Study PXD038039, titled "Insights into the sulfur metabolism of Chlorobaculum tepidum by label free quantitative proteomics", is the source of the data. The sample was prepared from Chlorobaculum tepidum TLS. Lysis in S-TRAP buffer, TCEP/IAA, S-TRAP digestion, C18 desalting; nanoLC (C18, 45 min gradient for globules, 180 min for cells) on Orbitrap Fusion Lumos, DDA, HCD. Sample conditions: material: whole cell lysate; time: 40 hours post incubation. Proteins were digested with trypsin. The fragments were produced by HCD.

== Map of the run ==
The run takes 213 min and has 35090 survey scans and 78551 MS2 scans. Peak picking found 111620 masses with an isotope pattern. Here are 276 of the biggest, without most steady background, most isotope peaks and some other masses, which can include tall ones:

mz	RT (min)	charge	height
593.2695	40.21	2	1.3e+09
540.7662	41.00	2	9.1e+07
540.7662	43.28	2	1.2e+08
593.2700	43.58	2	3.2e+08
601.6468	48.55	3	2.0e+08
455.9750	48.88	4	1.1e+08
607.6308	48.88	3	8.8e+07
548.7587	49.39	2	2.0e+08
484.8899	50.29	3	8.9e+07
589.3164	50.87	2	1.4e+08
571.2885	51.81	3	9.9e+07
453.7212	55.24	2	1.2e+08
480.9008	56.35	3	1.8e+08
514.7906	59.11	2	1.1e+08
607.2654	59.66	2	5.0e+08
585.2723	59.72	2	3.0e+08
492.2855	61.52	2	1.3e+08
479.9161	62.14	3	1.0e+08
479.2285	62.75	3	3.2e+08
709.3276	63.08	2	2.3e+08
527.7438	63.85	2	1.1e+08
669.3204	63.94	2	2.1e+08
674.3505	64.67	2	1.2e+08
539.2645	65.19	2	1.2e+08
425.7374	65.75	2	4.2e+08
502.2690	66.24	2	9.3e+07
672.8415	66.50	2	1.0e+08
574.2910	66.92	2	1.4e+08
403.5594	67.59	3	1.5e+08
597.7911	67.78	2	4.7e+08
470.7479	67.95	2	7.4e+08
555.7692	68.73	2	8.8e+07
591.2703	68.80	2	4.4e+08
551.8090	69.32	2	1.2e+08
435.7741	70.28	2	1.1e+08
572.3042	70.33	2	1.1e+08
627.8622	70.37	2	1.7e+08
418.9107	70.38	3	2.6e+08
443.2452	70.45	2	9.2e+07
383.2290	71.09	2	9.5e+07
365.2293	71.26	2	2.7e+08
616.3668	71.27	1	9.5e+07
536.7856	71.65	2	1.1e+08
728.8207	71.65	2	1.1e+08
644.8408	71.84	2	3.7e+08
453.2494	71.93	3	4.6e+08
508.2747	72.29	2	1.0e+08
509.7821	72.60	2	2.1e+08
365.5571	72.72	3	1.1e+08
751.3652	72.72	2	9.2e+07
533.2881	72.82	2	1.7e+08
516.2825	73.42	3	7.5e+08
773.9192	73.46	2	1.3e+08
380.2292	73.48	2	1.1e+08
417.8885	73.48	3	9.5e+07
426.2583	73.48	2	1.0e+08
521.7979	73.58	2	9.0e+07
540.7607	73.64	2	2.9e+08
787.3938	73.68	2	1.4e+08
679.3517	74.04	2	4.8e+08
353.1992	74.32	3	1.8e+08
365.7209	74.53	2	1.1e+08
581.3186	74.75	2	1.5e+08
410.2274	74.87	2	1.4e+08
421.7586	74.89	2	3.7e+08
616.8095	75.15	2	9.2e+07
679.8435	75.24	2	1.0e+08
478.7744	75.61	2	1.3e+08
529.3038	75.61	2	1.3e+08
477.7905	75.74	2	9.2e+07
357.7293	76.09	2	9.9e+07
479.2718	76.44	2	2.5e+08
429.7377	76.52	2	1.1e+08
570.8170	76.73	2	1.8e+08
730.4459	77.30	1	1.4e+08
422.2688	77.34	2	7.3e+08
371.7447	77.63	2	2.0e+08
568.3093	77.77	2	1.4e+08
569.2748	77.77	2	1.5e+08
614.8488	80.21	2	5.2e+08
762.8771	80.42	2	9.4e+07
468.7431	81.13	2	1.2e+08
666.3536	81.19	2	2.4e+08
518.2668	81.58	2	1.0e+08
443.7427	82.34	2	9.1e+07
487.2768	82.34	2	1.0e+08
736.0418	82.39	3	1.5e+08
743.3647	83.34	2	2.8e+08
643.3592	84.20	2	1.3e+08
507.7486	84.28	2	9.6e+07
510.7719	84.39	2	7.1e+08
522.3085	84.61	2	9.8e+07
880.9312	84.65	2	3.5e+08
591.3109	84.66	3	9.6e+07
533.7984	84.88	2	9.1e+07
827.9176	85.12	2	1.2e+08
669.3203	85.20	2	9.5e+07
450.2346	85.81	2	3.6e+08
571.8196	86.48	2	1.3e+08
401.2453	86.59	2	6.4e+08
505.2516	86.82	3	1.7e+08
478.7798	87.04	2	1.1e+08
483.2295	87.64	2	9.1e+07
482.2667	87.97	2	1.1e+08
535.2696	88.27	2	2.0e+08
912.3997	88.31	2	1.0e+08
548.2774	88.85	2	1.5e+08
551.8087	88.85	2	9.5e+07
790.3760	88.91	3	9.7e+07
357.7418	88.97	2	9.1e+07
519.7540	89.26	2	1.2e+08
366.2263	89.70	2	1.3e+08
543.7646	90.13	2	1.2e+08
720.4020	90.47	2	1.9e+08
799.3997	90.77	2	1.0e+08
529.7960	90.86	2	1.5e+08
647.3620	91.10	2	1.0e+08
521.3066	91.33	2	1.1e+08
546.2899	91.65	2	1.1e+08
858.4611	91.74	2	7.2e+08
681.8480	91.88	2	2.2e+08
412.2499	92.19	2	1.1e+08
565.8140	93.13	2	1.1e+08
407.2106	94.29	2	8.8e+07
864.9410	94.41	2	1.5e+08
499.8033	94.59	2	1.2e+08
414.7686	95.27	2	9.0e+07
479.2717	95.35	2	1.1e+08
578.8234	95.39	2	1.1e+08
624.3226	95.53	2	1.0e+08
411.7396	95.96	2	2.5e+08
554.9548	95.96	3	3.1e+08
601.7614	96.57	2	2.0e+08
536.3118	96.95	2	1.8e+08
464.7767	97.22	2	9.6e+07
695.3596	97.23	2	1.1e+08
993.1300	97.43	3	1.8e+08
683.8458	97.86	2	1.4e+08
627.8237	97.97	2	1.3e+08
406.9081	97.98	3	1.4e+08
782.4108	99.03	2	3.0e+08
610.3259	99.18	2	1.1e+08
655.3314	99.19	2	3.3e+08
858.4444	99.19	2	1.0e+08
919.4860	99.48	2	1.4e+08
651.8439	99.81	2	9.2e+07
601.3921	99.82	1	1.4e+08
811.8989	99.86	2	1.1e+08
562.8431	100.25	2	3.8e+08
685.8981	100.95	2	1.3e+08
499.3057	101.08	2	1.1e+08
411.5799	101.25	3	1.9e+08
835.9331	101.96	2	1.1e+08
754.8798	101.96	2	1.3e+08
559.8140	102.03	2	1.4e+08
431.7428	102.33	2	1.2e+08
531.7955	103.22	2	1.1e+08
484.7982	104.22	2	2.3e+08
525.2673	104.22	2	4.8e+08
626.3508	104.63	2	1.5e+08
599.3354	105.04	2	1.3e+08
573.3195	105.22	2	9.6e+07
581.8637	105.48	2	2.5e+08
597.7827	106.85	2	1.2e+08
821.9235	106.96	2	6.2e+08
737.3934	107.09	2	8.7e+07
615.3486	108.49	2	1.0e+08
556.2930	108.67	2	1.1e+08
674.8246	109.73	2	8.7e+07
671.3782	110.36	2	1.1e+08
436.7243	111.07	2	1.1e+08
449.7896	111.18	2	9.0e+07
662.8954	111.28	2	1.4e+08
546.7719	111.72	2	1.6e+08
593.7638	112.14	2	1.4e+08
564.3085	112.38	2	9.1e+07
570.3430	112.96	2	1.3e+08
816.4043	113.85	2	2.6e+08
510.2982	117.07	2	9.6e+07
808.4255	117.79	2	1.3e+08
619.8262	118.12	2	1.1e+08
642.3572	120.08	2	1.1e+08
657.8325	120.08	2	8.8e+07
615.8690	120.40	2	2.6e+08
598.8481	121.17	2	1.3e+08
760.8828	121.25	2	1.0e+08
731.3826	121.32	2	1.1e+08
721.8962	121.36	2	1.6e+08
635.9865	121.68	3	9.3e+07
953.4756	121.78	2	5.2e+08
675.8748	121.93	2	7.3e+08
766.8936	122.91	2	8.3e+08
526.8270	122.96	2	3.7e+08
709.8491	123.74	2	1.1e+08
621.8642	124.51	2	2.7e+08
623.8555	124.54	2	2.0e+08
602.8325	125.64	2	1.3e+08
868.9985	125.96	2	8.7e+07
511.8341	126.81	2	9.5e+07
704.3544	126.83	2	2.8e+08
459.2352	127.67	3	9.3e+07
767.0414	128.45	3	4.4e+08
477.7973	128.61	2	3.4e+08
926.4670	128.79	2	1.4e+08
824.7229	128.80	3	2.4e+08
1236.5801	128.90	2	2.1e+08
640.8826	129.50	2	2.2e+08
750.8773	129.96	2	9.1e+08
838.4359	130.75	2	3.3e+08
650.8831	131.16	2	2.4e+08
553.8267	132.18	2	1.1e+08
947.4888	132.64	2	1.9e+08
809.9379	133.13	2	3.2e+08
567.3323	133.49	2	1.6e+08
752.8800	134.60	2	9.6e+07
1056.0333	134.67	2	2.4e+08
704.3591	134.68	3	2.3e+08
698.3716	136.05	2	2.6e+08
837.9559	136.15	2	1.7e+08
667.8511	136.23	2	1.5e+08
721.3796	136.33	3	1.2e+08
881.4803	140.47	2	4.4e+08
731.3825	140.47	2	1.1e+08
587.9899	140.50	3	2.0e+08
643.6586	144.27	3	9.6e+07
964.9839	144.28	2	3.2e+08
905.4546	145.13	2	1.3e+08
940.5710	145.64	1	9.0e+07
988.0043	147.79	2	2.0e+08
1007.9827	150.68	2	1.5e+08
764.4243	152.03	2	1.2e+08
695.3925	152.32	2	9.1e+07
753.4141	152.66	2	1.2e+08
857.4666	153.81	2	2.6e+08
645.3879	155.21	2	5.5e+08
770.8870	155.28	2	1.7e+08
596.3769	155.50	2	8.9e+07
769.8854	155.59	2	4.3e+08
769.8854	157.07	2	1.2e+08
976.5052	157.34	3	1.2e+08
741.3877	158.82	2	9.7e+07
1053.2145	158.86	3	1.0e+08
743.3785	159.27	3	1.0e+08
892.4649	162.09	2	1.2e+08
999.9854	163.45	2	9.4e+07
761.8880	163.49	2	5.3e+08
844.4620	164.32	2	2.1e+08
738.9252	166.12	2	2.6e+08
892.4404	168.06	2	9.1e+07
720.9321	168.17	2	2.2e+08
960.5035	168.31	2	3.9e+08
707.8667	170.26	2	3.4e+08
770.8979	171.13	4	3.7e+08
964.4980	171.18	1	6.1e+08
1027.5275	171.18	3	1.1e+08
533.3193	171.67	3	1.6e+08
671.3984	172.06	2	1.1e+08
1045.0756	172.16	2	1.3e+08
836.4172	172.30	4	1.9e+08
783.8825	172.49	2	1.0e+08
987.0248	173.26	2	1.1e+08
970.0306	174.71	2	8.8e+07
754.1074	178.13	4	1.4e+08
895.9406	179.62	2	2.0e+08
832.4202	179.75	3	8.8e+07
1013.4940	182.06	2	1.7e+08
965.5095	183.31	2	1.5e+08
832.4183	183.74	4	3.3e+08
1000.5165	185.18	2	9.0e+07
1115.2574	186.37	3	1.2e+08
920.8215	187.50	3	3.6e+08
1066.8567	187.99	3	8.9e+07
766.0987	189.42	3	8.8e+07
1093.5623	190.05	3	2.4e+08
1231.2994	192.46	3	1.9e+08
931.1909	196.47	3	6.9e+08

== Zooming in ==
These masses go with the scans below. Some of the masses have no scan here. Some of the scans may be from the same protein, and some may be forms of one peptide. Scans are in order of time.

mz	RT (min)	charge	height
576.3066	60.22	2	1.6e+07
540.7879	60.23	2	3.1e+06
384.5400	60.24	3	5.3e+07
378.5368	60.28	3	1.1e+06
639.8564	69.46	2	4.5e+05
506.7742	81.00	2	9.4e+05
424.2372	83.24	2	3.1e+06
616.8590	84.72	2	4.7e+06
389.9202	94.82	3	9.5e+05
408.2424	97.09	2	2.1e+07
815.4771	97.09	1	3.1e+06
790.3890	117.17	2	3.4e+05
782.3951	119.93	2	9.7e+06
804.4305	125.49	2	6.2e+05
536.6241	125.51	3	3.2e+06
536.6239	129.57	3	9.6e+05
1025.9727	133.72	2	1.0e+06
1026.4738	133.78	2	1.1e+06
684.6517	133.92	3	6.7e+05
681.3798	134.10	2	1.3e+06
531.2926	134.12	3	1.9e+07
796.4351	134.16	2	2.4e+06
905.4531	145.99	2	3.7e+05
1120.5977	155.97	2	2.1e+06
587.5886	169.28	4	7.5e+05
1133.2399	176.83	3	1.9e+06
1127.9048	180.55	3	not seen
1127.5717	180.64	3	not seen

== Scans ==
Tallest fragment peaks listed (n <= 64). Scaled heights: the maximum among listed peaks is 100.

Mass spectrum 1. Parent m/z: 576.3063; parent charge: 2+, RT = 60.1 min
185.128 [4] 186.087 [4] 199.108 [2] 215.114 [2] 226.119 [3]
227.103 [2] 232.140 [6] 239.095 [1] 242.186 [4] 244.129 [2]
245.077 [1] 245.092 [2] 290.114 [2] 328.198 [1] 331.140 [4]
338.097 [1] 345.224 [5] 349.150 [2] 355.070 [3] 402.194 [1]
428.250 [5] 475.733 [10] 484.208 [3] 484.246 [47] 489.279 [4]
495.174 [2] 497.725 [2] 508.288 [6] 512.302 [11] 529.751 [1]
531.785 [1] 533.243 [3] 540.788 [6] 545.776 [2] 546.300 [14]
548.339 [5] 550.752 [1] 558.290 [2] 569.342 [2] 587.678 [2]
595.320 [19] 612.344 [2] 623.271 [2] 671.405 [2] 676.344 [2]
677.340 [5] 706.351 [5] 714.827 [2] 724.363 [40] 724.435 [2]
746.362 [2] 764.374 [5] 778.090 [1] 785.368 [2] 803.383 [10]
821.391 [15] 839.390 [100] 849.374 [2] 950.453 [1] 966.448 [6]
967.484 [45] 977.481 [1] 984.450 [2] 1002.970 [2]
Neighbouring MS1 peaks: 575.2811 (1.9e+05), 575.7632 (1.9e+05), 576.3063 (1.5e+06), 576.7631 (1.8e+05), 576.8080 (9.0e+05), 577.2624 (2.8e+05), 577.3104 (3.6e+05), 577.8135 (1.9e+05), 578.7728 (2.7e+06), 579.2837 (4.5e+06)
Peak identities: {"232.140": "y2", "345.224": "y3", "508.288": "y4", "595.320": "y5", "724.363": "y6", "839.390": "y7", "967.484": "y8", "484.246": "y8(2+)", "540.788": "y9(2+)", "185.128": "b2", "428.250": "b4", "215.114": "y2-17", "328.198": "y3-17", "706.351": "y6-18", "950.453": "y8-17", "475.733": "y8-17(2+)", "531.785": "y9-18(2+)", "242.186": "LK internal", "244.129": "KD internal", "245.077": "DE internal", "495.174": "DESY internal"}
Candidate: ALKDESYLGR
Chance of being right: 0.99
Not ruled out: -

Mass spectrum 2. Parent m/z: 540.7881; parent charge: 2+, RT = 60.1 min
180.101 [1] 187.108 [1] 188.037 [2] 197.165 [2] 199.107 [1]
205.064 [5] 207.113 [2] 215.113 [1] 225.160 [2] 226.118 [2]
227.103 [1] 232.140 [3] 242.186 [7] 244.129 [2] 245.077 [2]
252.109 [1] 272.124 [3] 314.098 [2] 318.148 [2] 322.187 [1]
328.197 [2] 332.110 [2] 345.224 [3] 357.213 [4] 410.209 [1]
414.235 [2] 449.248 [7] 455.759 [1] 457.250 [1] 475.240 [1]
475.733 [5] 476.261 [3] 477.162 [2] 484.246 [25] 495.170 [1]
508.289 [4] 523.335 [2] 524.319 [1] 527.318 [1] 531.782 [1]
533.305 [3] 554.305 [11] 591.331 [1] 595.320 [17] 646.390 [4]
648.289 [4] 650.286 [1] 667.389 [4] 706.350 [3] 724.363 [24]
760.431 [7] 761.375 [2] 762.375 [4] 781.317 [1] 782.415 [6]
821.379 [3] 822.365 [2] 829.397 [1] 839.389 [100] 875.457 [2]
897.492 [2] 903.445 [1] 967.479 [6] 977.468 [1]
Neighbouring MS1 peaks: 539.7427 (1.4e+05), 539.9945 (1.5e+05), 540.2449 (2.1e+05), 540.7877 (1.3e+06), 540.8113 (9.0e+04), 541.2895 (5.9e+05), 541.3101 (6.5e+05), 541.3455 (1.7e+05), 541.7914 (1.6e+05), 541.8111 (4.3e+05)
Relative to scan 1, the neutral mass is about 71.04 Da lighter. The two peak together, so the shorter may have broken off the longer in the ion source. Shared peaks include scan 1's y2, y3, y4, y5, y6, y7, y8 and y8(2+). Shifted by that mass: scan 1's b4 to 357.213 (b3 here).
Peak identities: {"232.140": "y2", "345.224": "y3", "508.289": "y4", "595.320": "y5", "724.363": "y6", "839.389": "y7", "967.479": "y8", "484.246": "y8(2+)", "242.186": "b2", "357.213": "b3", "215.113": "y2-17", "328.197": "y3-17", "706.350": "y6-18", "821.379": "y7-18", "822.365": "y7-17", "475.240": "y8-18(2+)", "475.733": "y8-17(2+)", "225.160": "b2-17", "531.782": "p-18(2+)", "244.129": "KD internal", "245.077": "DE internal", "314.098": "DES-18 internal", "332.110": "DES internal", "495.170": "DESY internal"}
Candidate: LKDESYLGR
Chance of being right: 0.99
Not ruled out: -

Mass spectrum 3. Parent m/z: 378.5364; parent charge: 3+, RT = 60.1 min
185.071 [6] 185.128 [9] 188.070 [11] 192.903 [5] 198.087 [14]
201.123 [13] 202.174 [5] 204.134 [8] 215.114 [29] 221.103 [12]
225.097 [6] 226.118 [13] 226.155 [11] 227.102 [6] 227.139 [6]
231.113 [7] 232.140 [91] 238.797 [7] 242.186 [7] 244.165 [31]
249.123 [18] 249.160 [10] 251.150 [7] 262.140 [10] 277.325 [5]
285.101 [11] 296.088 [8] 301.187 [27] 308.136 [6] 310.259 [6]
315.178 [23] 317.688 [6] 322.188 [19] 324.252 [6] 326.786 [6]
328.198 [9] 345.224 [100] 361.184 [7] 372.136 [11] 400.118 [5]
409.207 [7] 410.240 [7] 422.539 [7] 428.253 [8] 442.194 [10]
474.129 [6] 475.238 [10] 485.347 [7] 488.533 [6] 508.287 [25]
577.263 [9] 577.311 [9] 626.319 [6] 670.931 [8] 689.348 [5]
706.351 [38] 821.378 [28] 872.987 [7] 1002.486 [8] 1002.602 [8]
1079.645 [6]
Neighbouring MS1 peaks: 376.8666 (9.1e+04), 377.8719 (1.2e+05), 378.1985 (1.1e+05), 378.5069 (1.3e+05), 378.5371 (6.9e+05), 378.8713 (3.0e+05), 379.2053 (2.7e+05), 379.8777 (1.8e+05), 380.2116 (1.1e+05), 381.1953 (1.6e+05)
Relative to scan 1, the neutral mass is about 18.01 Da lighter. Recurring here: that scan's b2, b4, y2, y3 and y4. Moved by the same mass, divided by the ion's charge: scan 1's y5 to 577.311, y6 to 706.351, y7 to 821.378, y8(2+) to 475.238.
Peak identities: {"232.140": "y2", "345.224": "y3", "508.287": "y4", "577.311": "y5", "706.351": "y6", "821.378": "y7", "475.238": "y8(2+)", "185.128": "b2", "428.253": "b4", "626.319": "b6", "215.114": "y2-17", "328.198": "y3-17", "410.240": "b4-18", "242.186": "LK internal", "442.194": "KDES[Dehydrated] internal"}
Candidate: ALKDES[Dehydrated]YLGR
Chance of being right: 0.70
Not ruled out: ALKDE[Dehydrated]SYLGR - 0.15

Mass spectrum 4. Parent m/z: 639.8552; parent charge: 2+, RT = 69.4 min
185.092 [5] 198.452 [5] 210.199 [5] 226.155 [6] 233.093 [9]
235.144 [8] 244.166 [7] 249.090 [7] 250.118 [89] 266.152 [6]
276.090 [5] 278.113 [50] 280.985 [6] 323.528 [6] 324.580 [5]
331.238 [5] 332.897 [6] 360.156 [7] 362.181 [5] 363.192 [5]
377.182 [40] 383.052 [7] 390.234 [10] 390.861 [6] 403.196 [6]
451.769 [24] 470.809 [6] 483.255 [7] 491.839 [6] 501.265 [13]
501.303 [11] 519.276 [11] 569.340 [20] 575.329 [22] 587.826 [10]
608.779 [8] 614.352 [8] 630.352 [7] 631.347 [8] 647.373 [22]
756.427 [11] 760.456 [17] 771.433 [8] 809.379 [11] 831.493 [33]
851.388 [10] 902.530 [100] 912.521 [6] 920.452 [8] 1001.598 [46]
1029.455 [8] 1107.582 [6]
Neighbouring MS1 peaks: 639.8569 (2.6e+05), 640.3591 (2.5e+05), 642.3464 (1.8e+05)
Peak identities: {"390.234": "y4", "519.276": "y5", "647.373": "y6", "760.456": "y7", "831.493": "y8", "902.530": "y9", "451.769": "y9(2+)", "1001.598": "y10", "501.303": "y10(2+)", "278.113": "b2", "377.182": "b3", "501.265": "y5-18", "360.156": "b3-17", "250.118": "a2", "631.347": "p-17(2+)"}
Candidate: NYVAAIKESGVK
Chance of being right: 0.99
Not ruled out: -

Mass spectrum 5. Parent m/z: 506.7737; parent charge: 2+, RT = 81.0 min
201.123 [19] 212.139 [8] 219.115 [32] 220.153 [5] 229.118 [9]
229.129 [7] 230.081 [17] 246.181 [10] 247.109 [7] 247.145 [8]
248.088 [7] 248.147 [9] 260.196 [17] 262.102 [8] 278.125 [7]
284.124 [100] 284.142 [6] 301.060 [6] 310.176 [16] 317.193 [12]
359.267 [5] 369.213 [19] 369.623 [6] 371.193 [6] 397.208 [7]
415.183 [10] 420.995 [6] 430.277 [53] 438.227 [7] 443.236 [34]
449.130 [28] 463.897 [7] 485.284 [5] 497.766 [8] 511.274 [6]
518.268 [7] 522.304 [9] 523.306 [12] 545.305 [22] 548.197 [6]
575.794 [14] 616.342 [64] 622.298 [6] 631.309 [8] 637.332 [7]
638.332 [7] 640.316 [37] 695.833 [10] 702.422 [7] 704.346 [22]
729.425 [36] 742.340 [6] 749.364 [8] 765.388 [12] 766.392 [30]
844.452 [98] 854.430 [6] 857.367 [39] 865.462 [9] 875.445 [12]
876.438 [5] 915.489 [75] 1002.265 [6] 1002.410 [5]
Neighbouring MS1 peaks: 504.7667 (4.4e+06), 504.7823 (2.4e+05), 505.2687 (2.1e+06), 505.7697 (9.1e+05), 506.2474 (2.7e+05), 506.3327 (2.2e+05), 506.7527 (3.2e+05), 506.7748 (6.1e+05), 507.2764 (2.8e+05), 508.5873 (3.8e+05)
Peak identities: {"317.193": "y3", "430.277": "y4", "545.305": "y5", "616.342": "y6", "729.425": "y7", "844.452": "y8", "915.489": "y9", "284.124": "b3", "397.208": "b4", "229.129": "y2-17", "369.213": "a4", "497.766": "p-18(2+)", "201.123": "DI-28 internal", "229.118": "DI internal", "371.193": "ADIA internal", "415.183": "DIAD internal"}
Candidate: PADIADIAAR
Chance of being right: 0.99
Not ruled out: -

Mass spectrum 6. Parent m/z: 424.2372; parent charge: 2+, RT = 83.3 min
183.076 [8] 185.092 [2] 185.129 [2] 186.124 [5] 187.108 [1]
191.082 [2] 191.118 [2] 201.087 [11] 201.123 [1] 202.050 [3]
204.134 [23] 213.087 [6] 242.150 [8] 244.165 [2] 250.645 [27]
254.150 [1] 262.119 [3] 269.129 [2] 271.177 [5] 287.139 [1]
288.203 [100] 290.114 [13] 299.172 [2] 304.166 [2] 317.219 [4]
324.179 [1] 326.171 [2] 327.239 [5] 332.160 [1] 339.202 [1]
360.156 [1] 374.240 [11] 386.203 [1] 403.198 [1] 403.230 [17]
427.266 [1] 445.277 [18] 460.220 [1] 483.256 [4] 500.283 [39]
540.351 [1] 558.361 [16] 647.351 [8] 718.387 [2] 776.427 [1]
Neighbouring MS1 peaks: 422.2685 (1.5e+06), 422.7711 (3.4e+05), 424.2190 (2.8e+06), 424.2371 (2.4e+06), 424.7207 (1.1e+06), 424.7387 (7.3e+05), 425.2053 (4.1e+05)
Peak identities: {"204.134": "y2", "317.219": "y3", "374.240": "y4", "445.277": "y5", "558.361": "y6", "776.427": "y7", "290.114": "b2", "403.198": "b3", "186.124": "y2-18", "187.108": "y2-17", "262.119": "a2", "242.150": "IAG internal", "299.172": "AGIG internal", "460.220": "W[Dioxidation]IAG internal"}
Candidate: AW[Dioxidation]IAGIGK
Chance of being right: 0.90
Not ruled out: -

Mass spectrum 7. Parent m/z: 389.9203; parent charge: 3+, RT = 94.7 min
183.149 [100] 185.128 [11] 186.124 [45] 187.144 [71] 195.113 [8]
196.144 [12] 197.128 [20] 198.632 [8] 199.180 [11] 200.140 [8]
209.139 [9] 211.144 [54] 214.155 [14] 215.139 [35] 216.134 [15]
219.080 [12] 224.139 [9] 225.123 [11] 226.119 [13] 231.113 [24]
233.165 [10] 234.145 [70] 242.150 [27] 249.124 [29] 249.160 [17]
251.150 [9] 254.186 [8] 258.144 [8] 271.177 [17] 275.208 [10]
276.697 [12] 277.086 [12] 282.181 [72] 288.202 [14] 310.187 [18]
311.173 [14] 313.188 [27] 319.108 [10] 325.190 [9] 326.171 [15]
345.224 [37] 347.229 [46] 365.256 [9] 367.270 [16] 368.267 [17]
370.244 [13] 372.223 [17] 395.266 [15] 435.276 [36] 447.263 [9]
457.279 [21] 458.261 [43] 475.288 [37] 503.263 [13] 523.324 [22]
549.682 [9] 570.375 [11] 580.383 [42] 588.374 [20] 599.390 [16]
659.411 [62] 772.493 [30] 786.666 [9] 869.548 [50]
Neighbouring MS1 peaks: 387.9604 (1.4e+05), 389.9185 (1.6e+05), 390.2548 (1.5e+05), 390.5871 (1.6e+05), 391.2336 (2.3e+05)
Peak identities: {"234.145": "y2", "347.229": "y3", "475.288": "y4", "588.374": "y5", "659.411": "y6", "772.493": "y7", "869.548": "y8", "435.276": "y8(2+)", "198.632": "b4(2+)", "580.383": "b6", "216.134": "y2-18", "457.279": "y4-18", "458.261": "y4-17", "282.181": "b3-17", "313.188": "AIQ internal", "395.266": "PLAI internal", "523.324": "PLAIQ internal"}
Candidate: IGKPLAIQLSK
Chance of being right: 0.99
Not ruled out: -

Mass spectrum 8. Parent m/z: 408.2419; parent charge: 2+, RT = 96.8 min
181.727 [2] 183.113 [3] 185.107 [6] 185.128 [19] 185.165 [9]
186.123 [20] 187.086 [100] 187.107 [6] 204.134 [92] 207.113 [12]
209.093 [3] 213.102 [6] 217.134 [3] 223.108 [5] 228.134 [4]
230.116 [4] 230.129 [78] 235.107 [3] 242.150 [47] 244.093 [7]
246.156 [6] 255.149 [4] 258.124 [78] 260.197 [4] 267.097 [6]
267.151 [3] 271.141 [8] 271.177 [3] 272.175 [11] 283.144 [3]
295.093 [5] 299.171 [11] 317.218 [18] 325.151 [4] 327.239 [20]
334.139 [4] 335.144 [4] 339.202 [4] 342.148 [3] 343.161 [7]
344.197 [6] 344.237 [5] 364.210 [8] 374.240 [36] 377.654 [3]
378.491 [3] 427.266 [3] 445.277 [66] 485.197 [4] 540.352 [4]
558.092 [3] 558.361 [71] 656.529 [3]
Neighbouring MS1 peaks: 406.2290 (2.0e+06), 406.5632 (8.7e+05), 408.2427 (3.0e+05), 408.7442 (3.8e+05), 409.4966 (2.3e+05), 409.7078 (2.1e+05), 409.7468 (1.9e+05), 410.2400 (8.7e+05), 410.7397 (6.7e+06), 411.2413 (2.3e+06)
Against scan 6, this peptide measures about 31.99 Da lighter. Shared peaks include that scan's y2, y3, y4, y5 and y6. Moved by the same mass: scan 6's b2 to 258.124.
Peak identities: {"204.134": "y2", "317.218": "y3", "374.240": "y4", "445.277": "y5", "558.361": "y6", "258.124": "b2", "186.123": "y2-18", "187.107": "y2-17", "364.210": "y7-17(2+)", "230.129": "a2", "185.128": "IA internal", "228.134": "GIG internal", "242.150": "IAG internal", "299.171": "AGIG internal"}
Candidate: AWIAGIGK
Chance of being right: 0.99
Not ruled out: -

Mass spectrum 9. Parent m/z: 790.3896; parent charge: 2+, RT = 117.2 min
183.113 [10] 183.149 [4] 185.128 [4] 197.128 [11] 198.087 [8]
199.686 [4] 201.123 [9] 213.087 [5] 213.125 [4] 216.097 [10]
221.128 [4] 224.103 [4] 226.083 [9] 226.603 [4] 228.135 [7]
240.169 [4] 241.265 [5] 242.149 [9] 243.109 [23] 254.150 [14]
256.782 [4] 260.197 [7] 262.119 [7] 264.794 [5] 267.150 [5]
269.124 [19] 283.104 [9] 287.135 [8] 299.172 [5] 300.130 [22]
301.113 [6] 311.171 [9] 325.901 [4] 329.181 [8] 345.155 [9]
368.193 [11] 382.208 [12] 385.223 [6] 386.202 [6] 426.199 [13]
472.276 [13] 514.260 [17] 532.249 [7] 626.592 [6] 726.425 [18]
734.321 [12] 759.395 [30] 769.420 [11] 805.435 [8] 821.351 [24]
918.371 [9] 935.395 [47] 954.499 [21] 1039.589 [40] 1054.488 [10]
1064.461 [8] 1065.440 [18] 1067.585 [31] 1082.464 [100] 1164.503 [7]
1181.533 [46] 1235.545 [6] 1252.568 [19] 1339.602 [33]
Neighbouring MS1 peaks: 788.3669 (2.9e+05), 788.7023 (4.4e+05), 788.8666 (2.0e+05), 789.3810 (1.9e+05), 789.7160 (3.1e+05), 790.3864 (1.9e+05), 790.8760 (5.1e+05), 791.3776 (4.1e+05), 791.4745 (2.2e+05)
Peak identities: {"260.197": "y2", "472.276": "y4", "1054.488": "y9", "243.109": "b2", "300.130": "b3", "226.083": "b2-17", "283.104": "b3-17"}
Candidate: NQGIITGNYM[Oxidation]PDLK
Chance of being right: 0.90
Not ruled out: -

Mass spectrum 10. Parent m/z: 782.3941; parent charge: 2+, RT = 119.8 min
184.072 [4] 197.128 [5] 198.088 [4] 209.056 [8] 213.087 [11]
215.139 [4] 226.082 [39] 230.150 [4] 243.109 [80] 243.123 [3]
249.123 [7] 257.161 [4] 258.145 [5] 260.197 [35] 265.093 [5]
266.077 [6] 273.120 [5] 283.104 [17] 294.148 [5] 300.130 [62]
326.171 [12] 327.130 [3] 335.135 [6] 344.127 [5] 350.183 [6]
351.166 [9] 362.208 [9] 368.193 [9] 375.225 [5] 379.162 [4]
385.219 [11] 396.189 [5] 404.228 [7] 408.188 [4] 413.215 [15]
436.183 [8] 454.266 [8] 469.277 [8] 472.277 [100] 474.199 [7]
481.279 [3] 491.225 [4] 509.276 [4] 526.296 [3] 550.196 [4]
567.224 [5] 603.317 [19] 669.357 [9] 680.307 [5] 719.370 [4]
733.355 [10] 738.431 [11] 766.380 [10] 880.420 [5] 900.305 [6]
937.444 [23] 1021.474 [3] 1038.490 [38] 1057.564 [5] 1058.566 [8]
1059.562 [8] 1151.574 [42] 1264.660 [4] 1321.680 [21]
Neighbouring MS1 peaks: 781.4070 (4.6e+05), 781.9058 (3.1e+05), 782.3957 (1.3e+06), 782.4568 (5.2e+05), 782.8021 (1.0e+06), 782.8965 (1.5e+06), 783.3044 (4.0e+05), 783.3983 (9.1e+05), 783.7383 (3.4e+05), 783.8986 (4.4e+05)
Against scan 9, the neutral mass is about 15.99 Da lighter. The peaks in common include scan 9's b2, b3, y2 and y4. Moved by the same mass: that scan's y9 to 1038.490.
Peak identities: {"260.197": "y2", "375.225": "y3", "472.277": "y4", "603.317": "y5", "766.380": "y6", "880.420": "y7", "937.444": "y8", "1038.490": "y9", "1151.574": "y10", "1264.660": "y11", "1321.680": "y12", "243.109": "b2", "300.130": "b3", "413.215": "b4", "526.296": "b5", "454.266": "y4-18", "1021.474": "y9-17", "226.082": "b2-17", "283.104": "b3-17", "396.189": "b4-17", "509.276": "b5-17", "385.219": "a4", "197.128": "IT-18 internal", "213.087": "PD internal", "215.139": "IT internal", "273.120": "TGN internal", "326.171": "PDL internal", "335.135": "GNY internal", "344.127": "MPD internal", "436.183": "TGNY internal"}
Candidate: NQGIITGNYMPDLK
Chance of being right: 0.99
Not ruled out: -

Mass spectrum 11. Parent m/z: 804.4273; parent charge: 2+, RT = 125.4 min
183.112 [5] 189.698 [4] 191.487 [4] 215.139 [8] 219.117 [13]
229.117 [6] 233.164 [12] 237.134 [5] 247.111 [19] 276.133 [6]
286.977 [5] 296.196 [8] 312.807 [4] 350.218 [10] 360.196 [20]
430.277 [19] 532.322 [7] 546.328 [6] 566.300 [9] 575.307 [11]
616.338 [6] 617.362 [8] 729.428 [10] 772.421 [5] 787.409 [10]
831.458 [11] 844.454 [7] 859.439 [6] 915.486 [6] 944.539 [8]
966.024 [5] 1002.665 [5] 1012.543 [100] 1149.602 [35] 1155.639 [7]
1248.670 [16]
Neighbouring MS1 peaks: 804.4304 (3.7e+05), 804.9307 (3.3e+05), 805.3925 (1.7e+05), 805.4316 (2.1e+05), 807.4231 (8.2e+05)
Relative to scan 5, the neutral mass is about 595.31 Da heavier. The peaks in common include that scan's y4, y6, y7, y8 and y9.
Peak identities: {"430.277": "y4", "616.338": "y6", "729.428": "y7", "844.454": "y8", "915.486": "y9", "1012.543": "y10", "1149.602": "y11", "575.307": "y11(2+)", "1248.670": "y12", "247.111": "b2", "360.196": "b3", "566.300": "y11-18(2+)", "183.112": "b2-64", "296.196": "b3-64", "532.322": "b5-64", "219.117": "a2", "229.117": "DI internal", "237.134": "VH internal", "350.218": "LVH internal"}
Candidate: M[Oxidation]VLVHPADIADIAAR
Chance of being right: 0.90
Not ruled out: -

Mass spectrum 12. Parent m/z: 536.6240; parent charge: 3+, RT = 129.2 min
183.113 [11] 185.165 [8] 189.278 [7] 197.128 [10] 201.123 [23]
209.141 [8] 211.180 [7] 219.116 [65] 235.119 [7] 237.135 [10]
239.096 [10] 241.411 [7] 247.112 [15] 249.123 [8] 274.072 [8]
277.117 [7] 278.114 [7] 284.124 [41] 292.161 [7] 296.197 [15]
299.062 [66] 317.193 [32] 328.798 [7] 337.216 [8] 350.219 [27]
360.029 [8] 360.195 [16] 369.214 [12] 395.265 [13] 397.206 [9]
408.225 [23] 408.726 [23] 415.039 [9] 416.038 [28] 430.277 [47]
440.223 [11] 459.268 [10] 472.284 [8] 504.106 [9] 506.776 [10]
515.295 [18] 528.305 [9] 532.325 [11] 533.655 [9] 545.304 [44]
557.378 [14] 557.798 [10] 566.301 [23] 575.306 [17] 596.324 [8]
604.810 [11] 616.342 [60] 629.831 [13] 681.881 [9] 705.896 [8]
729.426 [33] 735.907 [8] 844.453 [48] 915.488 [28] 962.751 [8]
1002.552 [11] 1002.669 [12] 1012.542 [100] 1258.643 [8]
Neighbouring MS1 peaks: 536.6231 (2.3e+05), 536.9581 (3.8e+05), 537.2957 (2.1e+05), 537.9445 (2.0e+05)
The same neutral mass as scan 11, in a different charge state, but 4 min later. The peaks in common include that scan's b3, y4, y6, y7, y8, y9, y10 and y11(2+).
Peak identities: {"317.193": "y3", "430.277": "y4", "545.304": "y5", "616.342": "y6", "729.426": "y7", "844.453": "y8", "915.488": "y9", "1012.542": "y10", "506.776": "y10(2+)", "575.306": "y11(2+)", "247.112": "b2", "360.195": "b3", "459.268": "b4", "596.324": "b5", "440.223": "b8(2+)", "566.301": "y11-18(2+)", "183.113": "b2-64", "296.197": "b3-64", "395.265": "b4-64", "532.325": "b5-64", "219.116": "a2", "515.295": "p-64(3+)", "209.141": "VH-28 internal", "235.119": "HP internal", "237.135": "VH internal", "284.124": "PAD internal", "350.219": "LVH internal", "397.206": "PADI internal"}
Candidate: M[Oxidation]VLVHPADIADIAAR
Chance of being right: 0.99
Not ruled out: -

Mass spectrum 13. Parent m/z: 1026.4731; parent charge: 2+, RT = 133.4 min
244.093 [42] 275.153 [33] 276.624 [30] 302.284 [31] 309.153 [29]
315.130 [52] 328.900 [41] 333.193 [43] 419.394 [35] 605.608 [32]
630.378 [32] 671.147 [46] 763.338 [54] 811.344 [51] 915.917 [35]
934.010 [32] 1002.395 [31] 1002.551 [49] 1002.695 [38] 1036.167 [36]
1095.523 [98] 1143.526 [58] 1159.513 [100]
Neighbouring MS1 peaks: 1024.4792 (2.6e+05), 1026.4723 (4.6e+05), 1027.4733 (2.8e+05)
Peak identities: {"333.193": "y2", "1143.526": "y10", "244.093": "b3", "315.130": "b4"}
Candidate: GADAVFTM[Oxidation]VPPNMNAADWK isolated at M+1
Chance of being right: 0.50
Not ruled out: GADAVFTMVPPNM[Oxidation]NAADWK isolated at M+1 - 0.10

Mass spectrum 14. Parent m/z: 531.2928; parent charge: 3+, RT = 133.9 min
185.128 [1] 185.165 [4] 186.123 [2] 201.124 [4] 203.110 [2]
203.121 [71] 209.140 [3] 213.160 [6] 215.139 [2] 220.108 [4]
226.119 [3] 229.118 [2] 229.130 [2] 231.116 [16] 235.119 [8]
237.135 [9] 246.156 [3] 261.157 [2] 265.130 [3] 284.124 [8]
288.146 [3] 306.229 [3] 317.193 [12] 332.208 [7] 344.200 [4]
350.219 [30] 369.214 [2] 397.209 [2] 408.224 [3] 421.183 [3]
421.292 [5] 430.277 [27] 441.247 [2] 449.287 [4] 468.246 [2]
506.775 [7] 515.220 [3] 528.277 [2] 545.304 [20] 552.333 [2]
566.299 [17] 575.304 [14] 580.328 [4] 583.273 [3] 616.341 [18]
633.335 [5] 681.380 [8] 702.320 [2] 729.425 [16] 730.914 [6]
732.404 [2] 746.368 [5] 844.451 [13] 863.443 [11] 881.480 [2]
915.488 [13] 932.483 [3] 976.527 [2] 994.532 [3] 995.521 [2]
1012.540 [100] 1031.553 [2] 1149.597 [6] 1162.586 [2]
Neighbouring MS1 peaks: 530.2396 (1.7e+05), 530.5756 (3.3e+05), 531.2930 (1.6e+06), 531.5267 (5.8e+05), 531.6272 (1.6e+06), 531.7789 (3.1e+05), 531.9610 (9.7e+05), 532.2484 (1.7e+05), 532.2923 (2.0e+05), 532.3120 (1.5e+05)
Against scan 11, this peptide measures about 15.98 Da lighter. Shared peaks include that scan's y4, y6, y7, y8, y9, y10, y11 and y11(2+).
Peak identities: {"246.156": "y2", "317.193": "y3", "430.277": "y4", "545.304": "y5", "616.341": "y6", "729.425": "y7", "844.451": "y8", "915.488": "y9", "1012.540": "y10", "506.775": "y10(2+)", "1149.597": "y11", "575.304": "y11(2+)", "681.380": "y13(2+)", "730.914": "y14(2+)", "231.116": "b2", "344.200": "b3", "580.328": "b5", "863.443": "b8", "976.527": "b9", "1162.586": "b11", "229.130": "y2-17", "528.277": "y5-17", "994.532": "y10-18", "995.521": "y10-17", "566.299": "y11-18(2+)", "203.121": "a2", "552.333": "a5", "185.128": "IA internal", "185.165": "VL-28 internal", "201.124": "DI-28 internal", "209.140": "VH-28 internal", "213.160": "VL internal", "229.118": "DI internal", "235.119": "HP internal", "237.135": "VH internal", "284.124": "PAD internal", "350.219": "LVH internal", "397.209": "PADI internal", "421.183": "HPAD internal", "449.287": "VLVH internal", "468.246": "PADIA internal", "583.273": "PADIAD internal"}
Candidate: MVLVHPADIADIAAR
Chance of being right: 0.99
Not ruled out: -

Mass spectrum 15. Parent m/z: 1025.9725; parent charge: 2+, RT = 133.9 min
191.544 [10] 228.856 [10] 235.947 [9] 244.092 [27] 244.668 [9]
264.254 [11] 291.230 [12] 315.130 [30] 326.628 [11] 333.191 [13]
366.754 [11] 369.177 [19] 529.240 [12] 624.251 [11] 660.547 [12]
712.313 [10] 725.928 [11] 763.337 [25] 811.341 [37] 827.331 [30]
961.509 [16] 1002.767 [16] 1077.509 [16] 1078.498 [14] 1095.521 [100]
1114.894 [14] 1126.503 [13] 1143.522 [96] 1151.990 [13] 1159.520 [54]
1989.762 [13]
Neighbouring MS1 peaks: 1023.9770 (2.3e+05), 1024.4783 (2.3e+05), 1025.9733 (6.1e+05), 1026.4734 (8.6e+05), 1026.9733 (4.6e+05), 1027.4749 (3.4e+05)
Peak identities: {"333.191": "y2", "1143.522": "y10", "244.092": "b3", "315.130": "b4", "1126.503": "y10-17"}
Candidate: GADAVFTM[Oxidation]VPPNMNAADWK
Chance of being right: 0.50
Not ruled out: GADAVFTMVPPNM[Oxidation]NAADWK - 0.05

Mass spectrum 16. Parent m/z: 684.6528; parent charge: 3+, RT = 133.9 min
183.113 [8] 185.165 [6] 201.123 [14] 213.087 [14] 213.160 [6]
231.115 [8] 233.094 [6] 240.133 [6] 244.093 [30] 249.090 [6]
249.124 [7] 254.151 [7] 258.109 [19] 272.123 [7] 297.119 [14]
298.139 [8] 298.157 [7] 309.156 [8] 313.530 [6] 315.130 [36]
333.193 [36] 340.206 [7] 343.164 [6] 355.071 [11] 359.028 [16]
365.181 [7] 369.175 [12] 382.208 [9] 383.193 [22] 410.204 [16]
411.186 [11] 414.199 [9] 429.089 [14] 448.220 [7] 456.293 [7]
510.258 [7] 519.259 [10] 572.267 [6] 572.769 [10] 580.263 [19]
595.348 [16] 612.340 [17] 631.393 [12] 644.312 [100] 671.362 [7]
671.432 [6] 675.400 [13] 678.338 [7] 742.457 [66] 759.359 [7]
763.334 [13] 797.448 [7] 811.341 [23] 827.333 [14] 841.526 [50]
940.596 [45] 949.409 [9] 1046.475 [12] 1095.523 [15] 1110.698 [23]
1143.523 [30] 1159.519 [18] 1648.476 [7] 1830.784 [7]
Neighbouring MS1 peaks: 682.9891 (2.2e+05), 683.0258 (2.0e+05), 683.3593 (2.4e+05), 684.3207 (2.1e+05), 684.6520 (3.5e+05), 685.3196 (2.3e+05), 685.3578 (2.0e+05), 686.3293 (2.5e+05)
Peak identities: {"333.193": "y2", "448.220": "y3", "519.259": "y4", "1046.475": "y9", "1143.523": "y10", "572.267": "y10(2+)", "244.093": "b3", "315.130": "b4", "414.199": "b5", "297.119": "b4-18", "258.109": "ADA internal", "309.156": "PPN internal", "572.769": "y10(2+) M+1"}
Candidate: GADAVFTM[Oxidation]VPPNMNAADWK isolated at M+1
Chance of being right: 0.95
Not ruled out: -

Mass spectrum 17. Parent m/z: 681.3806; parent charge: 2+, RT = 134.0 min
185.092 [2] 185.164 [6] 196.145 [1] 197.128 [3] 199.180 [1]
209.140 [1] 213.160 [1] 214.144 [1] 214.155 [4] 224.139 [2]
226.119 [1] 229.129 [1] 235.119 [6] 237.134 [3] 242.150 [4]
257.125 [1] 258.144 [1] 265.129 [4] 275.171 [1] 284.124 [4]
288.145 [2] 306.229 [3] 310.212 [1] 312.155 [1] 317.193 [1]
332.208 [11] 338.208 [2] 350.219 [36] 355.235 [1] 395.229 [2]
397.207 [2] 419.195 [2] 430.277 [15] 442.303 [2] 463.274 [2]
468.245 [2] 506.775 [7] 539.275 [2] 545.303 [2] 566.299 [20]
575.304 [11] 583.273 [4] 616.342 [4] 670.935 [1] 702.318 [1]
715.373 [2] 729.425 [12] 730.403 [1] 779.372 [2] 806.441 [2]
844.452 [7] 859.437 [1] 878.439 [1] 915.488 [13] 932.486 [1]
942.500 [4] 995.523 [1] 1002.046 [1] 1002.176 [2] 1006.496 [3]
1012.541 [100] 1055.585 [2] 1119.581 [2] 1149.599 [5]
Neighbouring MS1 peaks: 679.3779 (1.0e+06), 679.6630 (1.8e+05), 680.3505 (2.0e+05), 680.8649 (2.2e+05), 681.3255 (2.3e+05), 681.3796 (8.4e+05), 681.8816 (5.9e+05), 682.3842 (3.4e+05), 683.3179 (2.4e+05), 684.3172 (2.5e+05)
Against scan 14, the neutral mass is about 230.11 Da lighter. The two peak together, so the shorter may have broken off the longer in the ion source. The peaks in common include that scan's y6, y7, y8, y9, y10, y10(2+), y11 and y11(2+). Moved by the same mass: that scan's b5 to 350.219 (b3 here), b11 to 932.486 (b9 here).
Peak identities: {"317.193": "y3", "430.277": "y4", "545.303": "y5", "616.342": "y6", "729.425": "y7", "844.452": "y8", "915.488": "y9", "1012.541": "y10", "506.775": "y10(2+)", "1149.599": "y11", "575.304": "y11(2+)", "213.160": "b2", "350.219": "b3", "932.486": "b9", "229.129": "y2-17", "995.523": "y10-17", "566.299": "y11-18(2+)", "332.208": "b3-18", "185.164": "a2", "209.140": "VH-28 internal", "235.119": "HP internal", "237.134": "VH internal", "284.124": "PAD internal", "397.207": "PADI internal", "468.245": "PADIA internal", "583.273": "PADIAD internal"}
Candidate: LVHPADIADIAAR
Chance of being right: 0.99
Not ruled out: -

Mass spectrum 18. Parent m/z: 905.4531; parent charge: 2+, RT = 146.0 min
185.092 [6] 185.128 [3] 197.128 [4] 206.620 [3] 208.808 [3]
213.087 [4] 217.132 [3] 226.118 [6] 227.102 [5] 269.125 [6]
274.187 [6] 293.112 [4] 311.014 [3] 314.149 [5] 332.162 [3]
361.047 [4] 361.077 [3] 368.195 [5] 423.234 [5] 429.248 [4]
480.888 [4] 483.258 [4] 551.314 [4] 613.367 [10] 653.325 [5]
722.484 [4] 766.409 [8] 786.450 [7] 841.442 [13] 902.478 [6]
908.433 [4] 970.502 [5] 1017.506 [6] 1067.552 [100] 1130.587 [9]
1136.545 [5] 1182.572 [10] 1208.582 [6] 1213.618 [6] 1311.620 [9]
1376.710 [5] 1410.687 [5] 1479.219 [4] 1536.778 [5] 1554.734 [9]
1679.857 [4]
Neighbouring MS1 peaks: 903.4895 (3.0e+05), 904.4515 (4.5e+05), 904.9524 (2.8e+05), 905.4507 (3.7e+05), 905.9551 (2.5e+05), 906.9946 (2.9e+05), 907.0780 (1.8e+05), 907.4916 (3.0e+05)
Peak identities: {"423.234": "y3", "653.325": "y5", "766.409": "y6", "970.502": "y8", "1067.552": "y9", "1182.572": "y10", "1311.620": "y11", "1410.687": "y12", "1554.734": "y14", "185.092": "DP-28 internal", "185.128": "AI internal", "213.087": "DP internal"}
Candidate: AAIGSVEDPGFLTETFR
Chance of being right: 0.99
Not ruled out: -

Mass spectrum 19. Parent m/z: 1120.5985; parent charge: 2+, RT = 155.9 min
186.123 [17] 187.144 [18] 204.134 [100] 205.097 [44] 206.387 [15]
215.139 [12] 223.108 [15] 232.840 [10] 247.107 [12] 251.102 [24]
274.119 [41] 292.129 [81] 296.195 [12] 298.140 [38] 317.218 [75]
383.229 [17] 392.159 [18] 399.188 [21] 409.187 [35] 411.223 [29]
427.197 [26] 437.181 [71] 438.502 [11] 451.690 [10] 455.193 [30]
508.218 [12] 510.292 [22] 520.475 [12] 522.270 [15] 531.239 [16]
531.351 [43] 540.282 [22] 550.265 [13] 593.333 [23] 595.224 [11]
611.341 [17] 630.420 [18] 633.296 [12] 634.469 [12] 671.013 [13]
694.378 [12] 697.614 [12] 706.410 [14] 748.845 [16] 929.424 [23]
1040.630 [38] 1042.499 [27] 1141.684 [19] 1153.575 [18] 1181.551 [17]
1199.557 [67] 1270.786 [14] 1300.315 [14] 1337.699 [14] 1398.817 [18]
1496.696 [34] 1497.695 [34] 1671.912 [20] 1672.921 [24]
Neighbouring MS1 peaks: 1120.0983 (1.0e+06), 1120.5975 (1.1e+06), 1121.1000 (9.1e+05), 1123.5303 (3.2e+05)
Peak identities: {"204.134": "y2", "317.218": "y3", "531.351": "y5", "630.420": "y6", "1040.630": "y10", "1141.684": "y11", "1398.817": "y13", "1671.912": "y16", "205.097": "b2", "292.129": "b3", "455.193": "b4", "1199.557": "b11", "1496.696": "b14", "748.845": "b14(2+)", "186.123": "y2-18", "274.119": "b3-18", "437.181": "b4-18", "550.265": "b5-18", "1181.551": "b11-18", "427.197": "a4", "187.144": "TI-28 internal", "215.139": "TI internal", "223.108": "SY-28 internal", "251.102": "SY internal", "298.140": "PAE internal", "399.188": "TPAE internal", "411.223": "PAEI internal", "510.292": "PAEIV internal", "611.341": "PAEIVT internal", "1497.695": "b14 M+1", "1672.921": "y16 M+1"}
Candidate: GFSYIASDEKTPAEIVTILGK isolated at M+1
Chance of being right: 0.99
Not ruled out: -

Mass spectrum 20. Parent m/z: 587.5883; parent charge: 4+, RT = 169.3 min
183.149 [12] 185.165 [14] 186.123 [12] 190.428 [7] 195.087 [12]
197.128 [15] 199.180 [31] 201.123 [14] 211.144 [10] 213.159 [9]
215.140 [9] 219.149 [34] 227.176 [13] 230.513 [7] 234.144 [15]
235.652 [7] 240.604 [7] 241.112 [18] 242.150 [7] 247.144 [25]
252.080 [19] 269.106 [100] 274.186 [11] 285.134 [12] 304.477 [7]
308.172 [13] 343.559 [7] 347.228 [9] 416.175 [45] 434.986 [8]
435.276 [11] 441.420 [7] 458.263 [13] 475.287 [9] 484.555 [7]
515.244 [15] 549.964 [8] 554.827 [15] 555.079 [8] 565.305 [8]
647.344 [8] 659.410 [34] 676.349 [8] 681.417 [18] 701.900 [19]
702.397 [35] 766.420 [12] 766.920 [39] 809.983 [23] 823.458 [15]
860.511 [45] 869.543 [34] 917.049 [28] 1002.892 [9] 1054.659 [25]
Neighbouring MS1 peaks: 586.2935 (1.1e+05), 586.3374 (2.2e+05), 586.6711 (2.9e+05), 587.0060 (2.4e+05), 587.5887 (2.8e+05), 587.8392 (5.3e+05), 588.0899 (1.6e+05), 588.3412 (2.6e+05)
Compared with scan 7, this peptide measures about 1179.59 Da heavier. Shared peaks include scan 7's y2, y3, y4, y6, y8 and y8(2+).
Peak identities: {"234.144": "y2", "347.228": "y3", "475.287": "y4", "659.410": "y6", "869.543": "y8", "435.276": "y8(2+)", "1054.659": "y10", "681.417": "y13(2+)", "809.983": "y16(2+)", "860.511": "y17(2+)", "917.049": "y18(2+)", "554.827": "y21(4+)", "269.106": "b2", "416.175": "b3", "515.244": "b4", "647.344": "b12(2+)", "458.263": "y4-17", "241.112": "a2", "183.149": "PL-28 internal", "185.165": "VI-28 internal", "186.123": "GK internal", "195.087": "GH internal", "197.128": "IT-18 internal", "201.123": "SL internal", "211.144": "PL internal", "213.159": "VI internal", "215.140": "IT internal", "219.149": "FV-28 internal", "242.150": "IQ internal", "247.144": "FV internal", "285.134": "HF internal", "308.172": "LGH internal", "555.079": "y21(4+) M+1"}
Candidate: MHFVITGSLGHIGKPLAIQLSK
Chance of being right: 0.99
Not ruled out: -

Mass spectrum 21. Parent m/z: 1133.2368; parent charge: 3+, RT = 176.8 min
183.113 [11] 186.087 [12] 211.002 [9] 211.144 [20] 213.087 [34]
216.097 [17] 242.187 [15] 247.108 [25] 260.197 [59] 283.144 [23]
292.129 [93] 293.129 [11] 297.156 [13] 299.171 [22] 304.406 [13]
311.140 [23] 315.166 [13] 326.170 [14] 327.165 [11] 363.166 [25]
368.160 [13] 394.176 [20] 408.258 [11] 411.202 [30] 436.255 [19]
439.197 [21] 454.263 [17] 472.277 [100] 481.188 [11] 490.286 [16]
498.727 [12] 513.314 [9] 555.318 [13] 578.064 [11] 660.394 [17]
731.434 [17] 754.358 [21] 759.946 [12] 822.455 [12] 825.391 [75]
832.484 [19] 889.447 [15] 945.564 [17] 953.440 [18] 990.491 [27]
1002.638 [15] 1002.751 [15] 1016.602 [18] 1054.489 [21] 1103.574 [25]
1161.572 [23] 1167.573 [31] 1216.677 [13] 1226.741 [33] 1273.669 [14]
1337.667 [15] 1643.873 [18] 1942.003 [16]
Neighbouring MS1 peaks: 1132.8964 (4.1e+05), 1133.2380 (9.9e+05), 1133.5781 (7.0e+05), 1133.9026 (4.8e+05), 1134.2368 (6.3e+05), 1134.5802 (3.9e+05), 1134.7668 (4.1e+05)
Peak identities: {"260.197": "y2", "472.277": "y4", "953.440": "y8", "1054.489": "y9", "1167.573": "y10", "1337.667": "y12", "1103.574": "y20(2+)", "292.129": "b3", "439.197": "b4", "242.187": "y2-18", "454.263": "y4-18", "555.318": "y5-64", "889.447": "y8-64", "990.491": "y9-64", "1643.873": "y15-64", "411.202": "a4", "297.156": "LNS-18 internal", "299.171": "IGQ internal", "315.166": "LNS internal", "326.170": "PDL internal", "363.166": "TNF internal", "368.160": "GYF internal"}
Candidate: AGYFYTNFLNSIGQIKNQGIITGNYM[Oxidation]PDLK isolated at M+1
Chance of being right: 0.85
Not ruled out: -

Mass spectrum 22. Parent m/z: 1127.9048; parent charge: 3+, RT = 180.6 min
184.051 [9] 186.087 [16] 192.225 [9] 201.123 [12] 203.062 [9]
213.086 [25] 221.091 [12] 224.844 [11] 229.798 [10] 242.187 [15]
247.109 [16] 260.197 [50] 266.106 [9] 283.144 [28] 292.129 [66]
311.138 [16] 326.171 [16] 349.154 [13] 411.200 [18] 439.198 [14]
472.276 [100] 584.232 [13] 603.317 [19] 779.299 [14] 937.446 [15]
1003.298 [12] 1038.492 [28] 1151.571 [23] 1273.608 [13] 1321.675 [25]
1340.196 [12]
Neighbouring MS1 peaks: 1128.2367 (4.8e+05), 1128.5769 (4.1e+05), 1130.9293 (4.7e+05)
Peak identities: {"260.197": "y2", "472.276": "y4", "603.317": "y5", "937.446": "y8", "1038.492": "y9", "1151.571": "y10", "1321.675": "y12", "292.129": "b3", "439.198": "b4", "242.187": "y2-18", "411.200": "a4", "186.087": "GQ internal", "201.123": "SI internal", "213.086": "PD internal", "221.091": "GY internal", "283.144": "YF-28 internal", "311.138": "YF internal", "326.171": "PDL internal"}
Candidate: AGYFYTNFLNSIGQIKNQGIITGNYMPDLK isolated at M+1
Chance of being right: 0.65
Not ruled out: AGYFYTN[Deamidated]FLNSIGQIKNQGIITGNYMPDLK - 0.10; AGYFYTNFLN[Deamidated]SIGQIKNQGIITGNYMPDLK - 0.05; AGYFYTNFLNSIGQIKN[Deamidated]QGIITGNYMPDLK - 0.05

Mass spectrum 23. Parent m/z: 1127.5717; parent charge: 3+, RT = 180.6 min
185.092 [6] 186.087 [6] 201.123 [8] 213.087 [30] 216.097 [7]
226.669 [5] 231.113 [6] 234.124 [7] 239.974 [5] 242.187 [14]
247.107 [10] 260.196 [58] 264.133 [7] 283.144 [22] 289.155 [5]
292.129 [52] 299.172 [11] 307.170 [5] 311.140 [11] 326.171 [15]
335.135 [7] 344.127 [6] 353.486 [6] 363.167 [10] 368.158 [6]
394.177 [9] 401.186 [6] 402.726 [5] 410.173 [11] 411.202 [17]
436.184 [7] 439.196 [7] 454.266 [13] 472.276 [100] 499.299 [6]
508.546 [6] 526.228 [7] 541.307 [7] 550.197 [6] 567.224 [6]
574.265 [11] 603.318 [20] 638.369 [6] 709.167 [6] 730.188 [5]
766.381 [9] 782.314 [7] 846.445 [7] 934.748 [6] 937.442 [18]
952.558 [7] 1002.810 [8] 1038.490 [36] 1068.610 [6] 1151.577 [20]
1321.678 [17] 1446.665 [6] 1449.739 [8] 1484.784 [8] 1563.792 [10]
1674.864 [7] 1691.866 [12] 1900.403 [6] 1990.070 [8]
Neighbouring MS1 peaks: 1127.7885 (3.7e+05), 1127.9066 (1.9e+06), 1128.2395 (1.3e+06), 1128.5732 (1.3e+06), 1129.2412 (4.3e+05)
Compared with scan 10, the neutral mass is about 1816.92 Da heavier. Shared peaks include that scan's y2, y4, y5, y6, y8, y9, y10 and y12.
Peak identities: {"260.196": "y2", "472.276": "y4", "603.318": "y5", "766.381": "y6", "937.442": "y8", "1038.490": "y9", "1151.577": "y10", "1321.678": "y12", "1449.739": "y13", "1563.792": "y14", "1691.866": "y15", "846.445": "y15(2+)", "1990.070": "y18", "292.129": "b3", "439.196": "b4", "242.187": "y2-18", "454.266": "y4-18", "1674.864": "y15-17", "264.133": "a3", "411.202": "a4", "185.092": "PD-28 internal", "186.087": "GQ internal", "201.123": "SI internal", "213.087": "PD internal", "216.097": "TN internal", "283.144": "YF-28 internal", "299.172": "IGQ internal", "311.140": "YF internal", "326.171": "PDL internal", "335.135": "GNY internal", "344.127": "MPD internal", "363.167": "TNF internal", "368.158": "GYF internal", "436.184": "TGNY internal", "526.228": "FYTN internal"}
Candidate: AGYFYTNFLNSIGQIKNQGIITGNYMPDLK
Chance of being right: 0.90
Not ruled out: -

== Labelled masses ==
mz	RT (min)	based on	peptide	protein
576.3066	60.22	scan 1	ALKDESYLGR	NmrA-like domain-containing protein (Q8KDG6)
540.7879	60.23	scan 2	LKDESYLGR	NmrA-like domain-containing protein (Q8KDG6)
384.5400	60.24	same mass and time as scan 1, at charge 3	ALKDESYLGR	NmrA-like domain-containing protein (Q8KDG6)
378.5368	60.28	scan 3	ALKDES[Dehydrated]YLGR (site uncertain)	NmrA-like domain-containing protein (Q8KDG6)
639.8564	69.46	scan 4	NYVAAIKESGVK	NmrA-like domain-containing protein (Q8KDG6)
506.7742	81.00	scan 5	PADIADIAAR	NmrA-like domain-containing protein (Q8KDG6)
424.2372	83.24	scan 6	AW[Dioxidation]IAGIGK	NmrA-like domain-containing protein (Q8KDG6)
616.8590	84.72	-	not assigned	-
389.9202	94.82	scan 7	IGKPLAIQLSK	NmrA-like domain-containing protein (Q8KDG6)
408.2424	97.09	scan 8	AWIAGIGK	NmrA-like domain-containing protein (Q8KDG6)
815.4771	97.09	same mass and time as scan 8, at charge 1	AWIAGIGK	NmrA-like domain-containing protein (Q8KDG6)
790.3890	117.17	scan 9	NQGIITGNYM[Oxidation]PDLK	NmrA-like domain-containing protein (Q8KDG6)
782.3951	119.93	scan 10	NQGIITGNYMPDLK	NmrA-like domain-containing protein (Q8KDG6)
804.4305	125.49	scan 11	M[Oxidation]VLVHPADIADIAAR	NmrA-like domain-containing protein (Q8KDG6)
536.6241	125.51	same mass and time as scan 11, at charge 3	M[Oxidation]VLVHPADIADIAAR	NmrA-like domain-containing protein (Q8KDG6)
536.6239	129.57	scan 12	M[Oxidation]VLVHPADIADIAAR	NmrA-like domain-containing protein (Q8KDG6)
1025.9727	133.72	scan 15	GADAVFTM[Oxidation]VPPNMNAADWK (uncertain)	NmrA-like domain-containing protein (Q8KDG6), if the peptide is right
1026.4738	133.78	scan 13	GADAVFTM[Oxidation]VPPNMNAADWK isolated at M+1 (uncertain)	NmrA-like domain-containing protein (Q8KDG6), if the peptide is right
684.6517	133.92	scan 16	GADAVFTM[Oxidation]VPPNMNAADWK isolated at M+1	NmrA-like domain-containing protein (Q8KDG6)
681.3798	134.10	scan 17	LVHPADIADIAAR	NmrA-like domain-containing protein (Q8KDG6)
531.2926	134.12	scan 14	MVLVHPADIADIAAR	NmrA-like domain-containing protein (Q8KDG6)
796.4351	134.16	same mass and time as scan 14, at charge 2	MVLVHPADIADIAAR	NmrA-like domain-containing protein (Q8KDG6)
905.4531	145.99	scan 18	AAIGSVEDPGFLTETFR	NmrA-like domain-containing protein (Q8KDG6)
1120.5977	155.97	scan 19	GFSYIASDEKTPAEIVTILGK isolated at M+1	NmrA-like domain-containing protein (Q8KDG6)
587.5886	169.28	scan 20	MHFVITGSLGHIGKPLAIQLSK	NmrA-like domain-containing protein (Q8KDG6)
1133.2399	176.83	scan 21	AGYFYTNFLNSIGQIKNQGIITGNYM[Oxidation]PDLK isolated at M+1	NmrA-like domain-containing protein (Q8KDG6)
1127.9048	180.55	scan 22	AGYFYTNFLNSIGQIKNQGIITGNYMPDLK isolated at M+1 (uncertain)	NmrA-like domain-containing protein (Q8KDG6)
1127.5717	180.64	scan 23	AGYFYTNFLNSIGQIKNQGIITGNYMPDLK	NmrA-like domain-containing protein (Q8KDG6)

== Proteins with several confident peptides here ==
- Scans 1, 2, 3, 4, 5, 6, 7, 8, 9, 10, 11, 12, 14, 16, 17, 18, 19, 20, 21, 22 and 23: 14 peptides of NmrA-like domain-containing protein (CT1084, Q8KDG6). These scans cover residues 1-22, 47-102 and 144-219 of its 295 residues. Scans 13 and 15 may belong here too.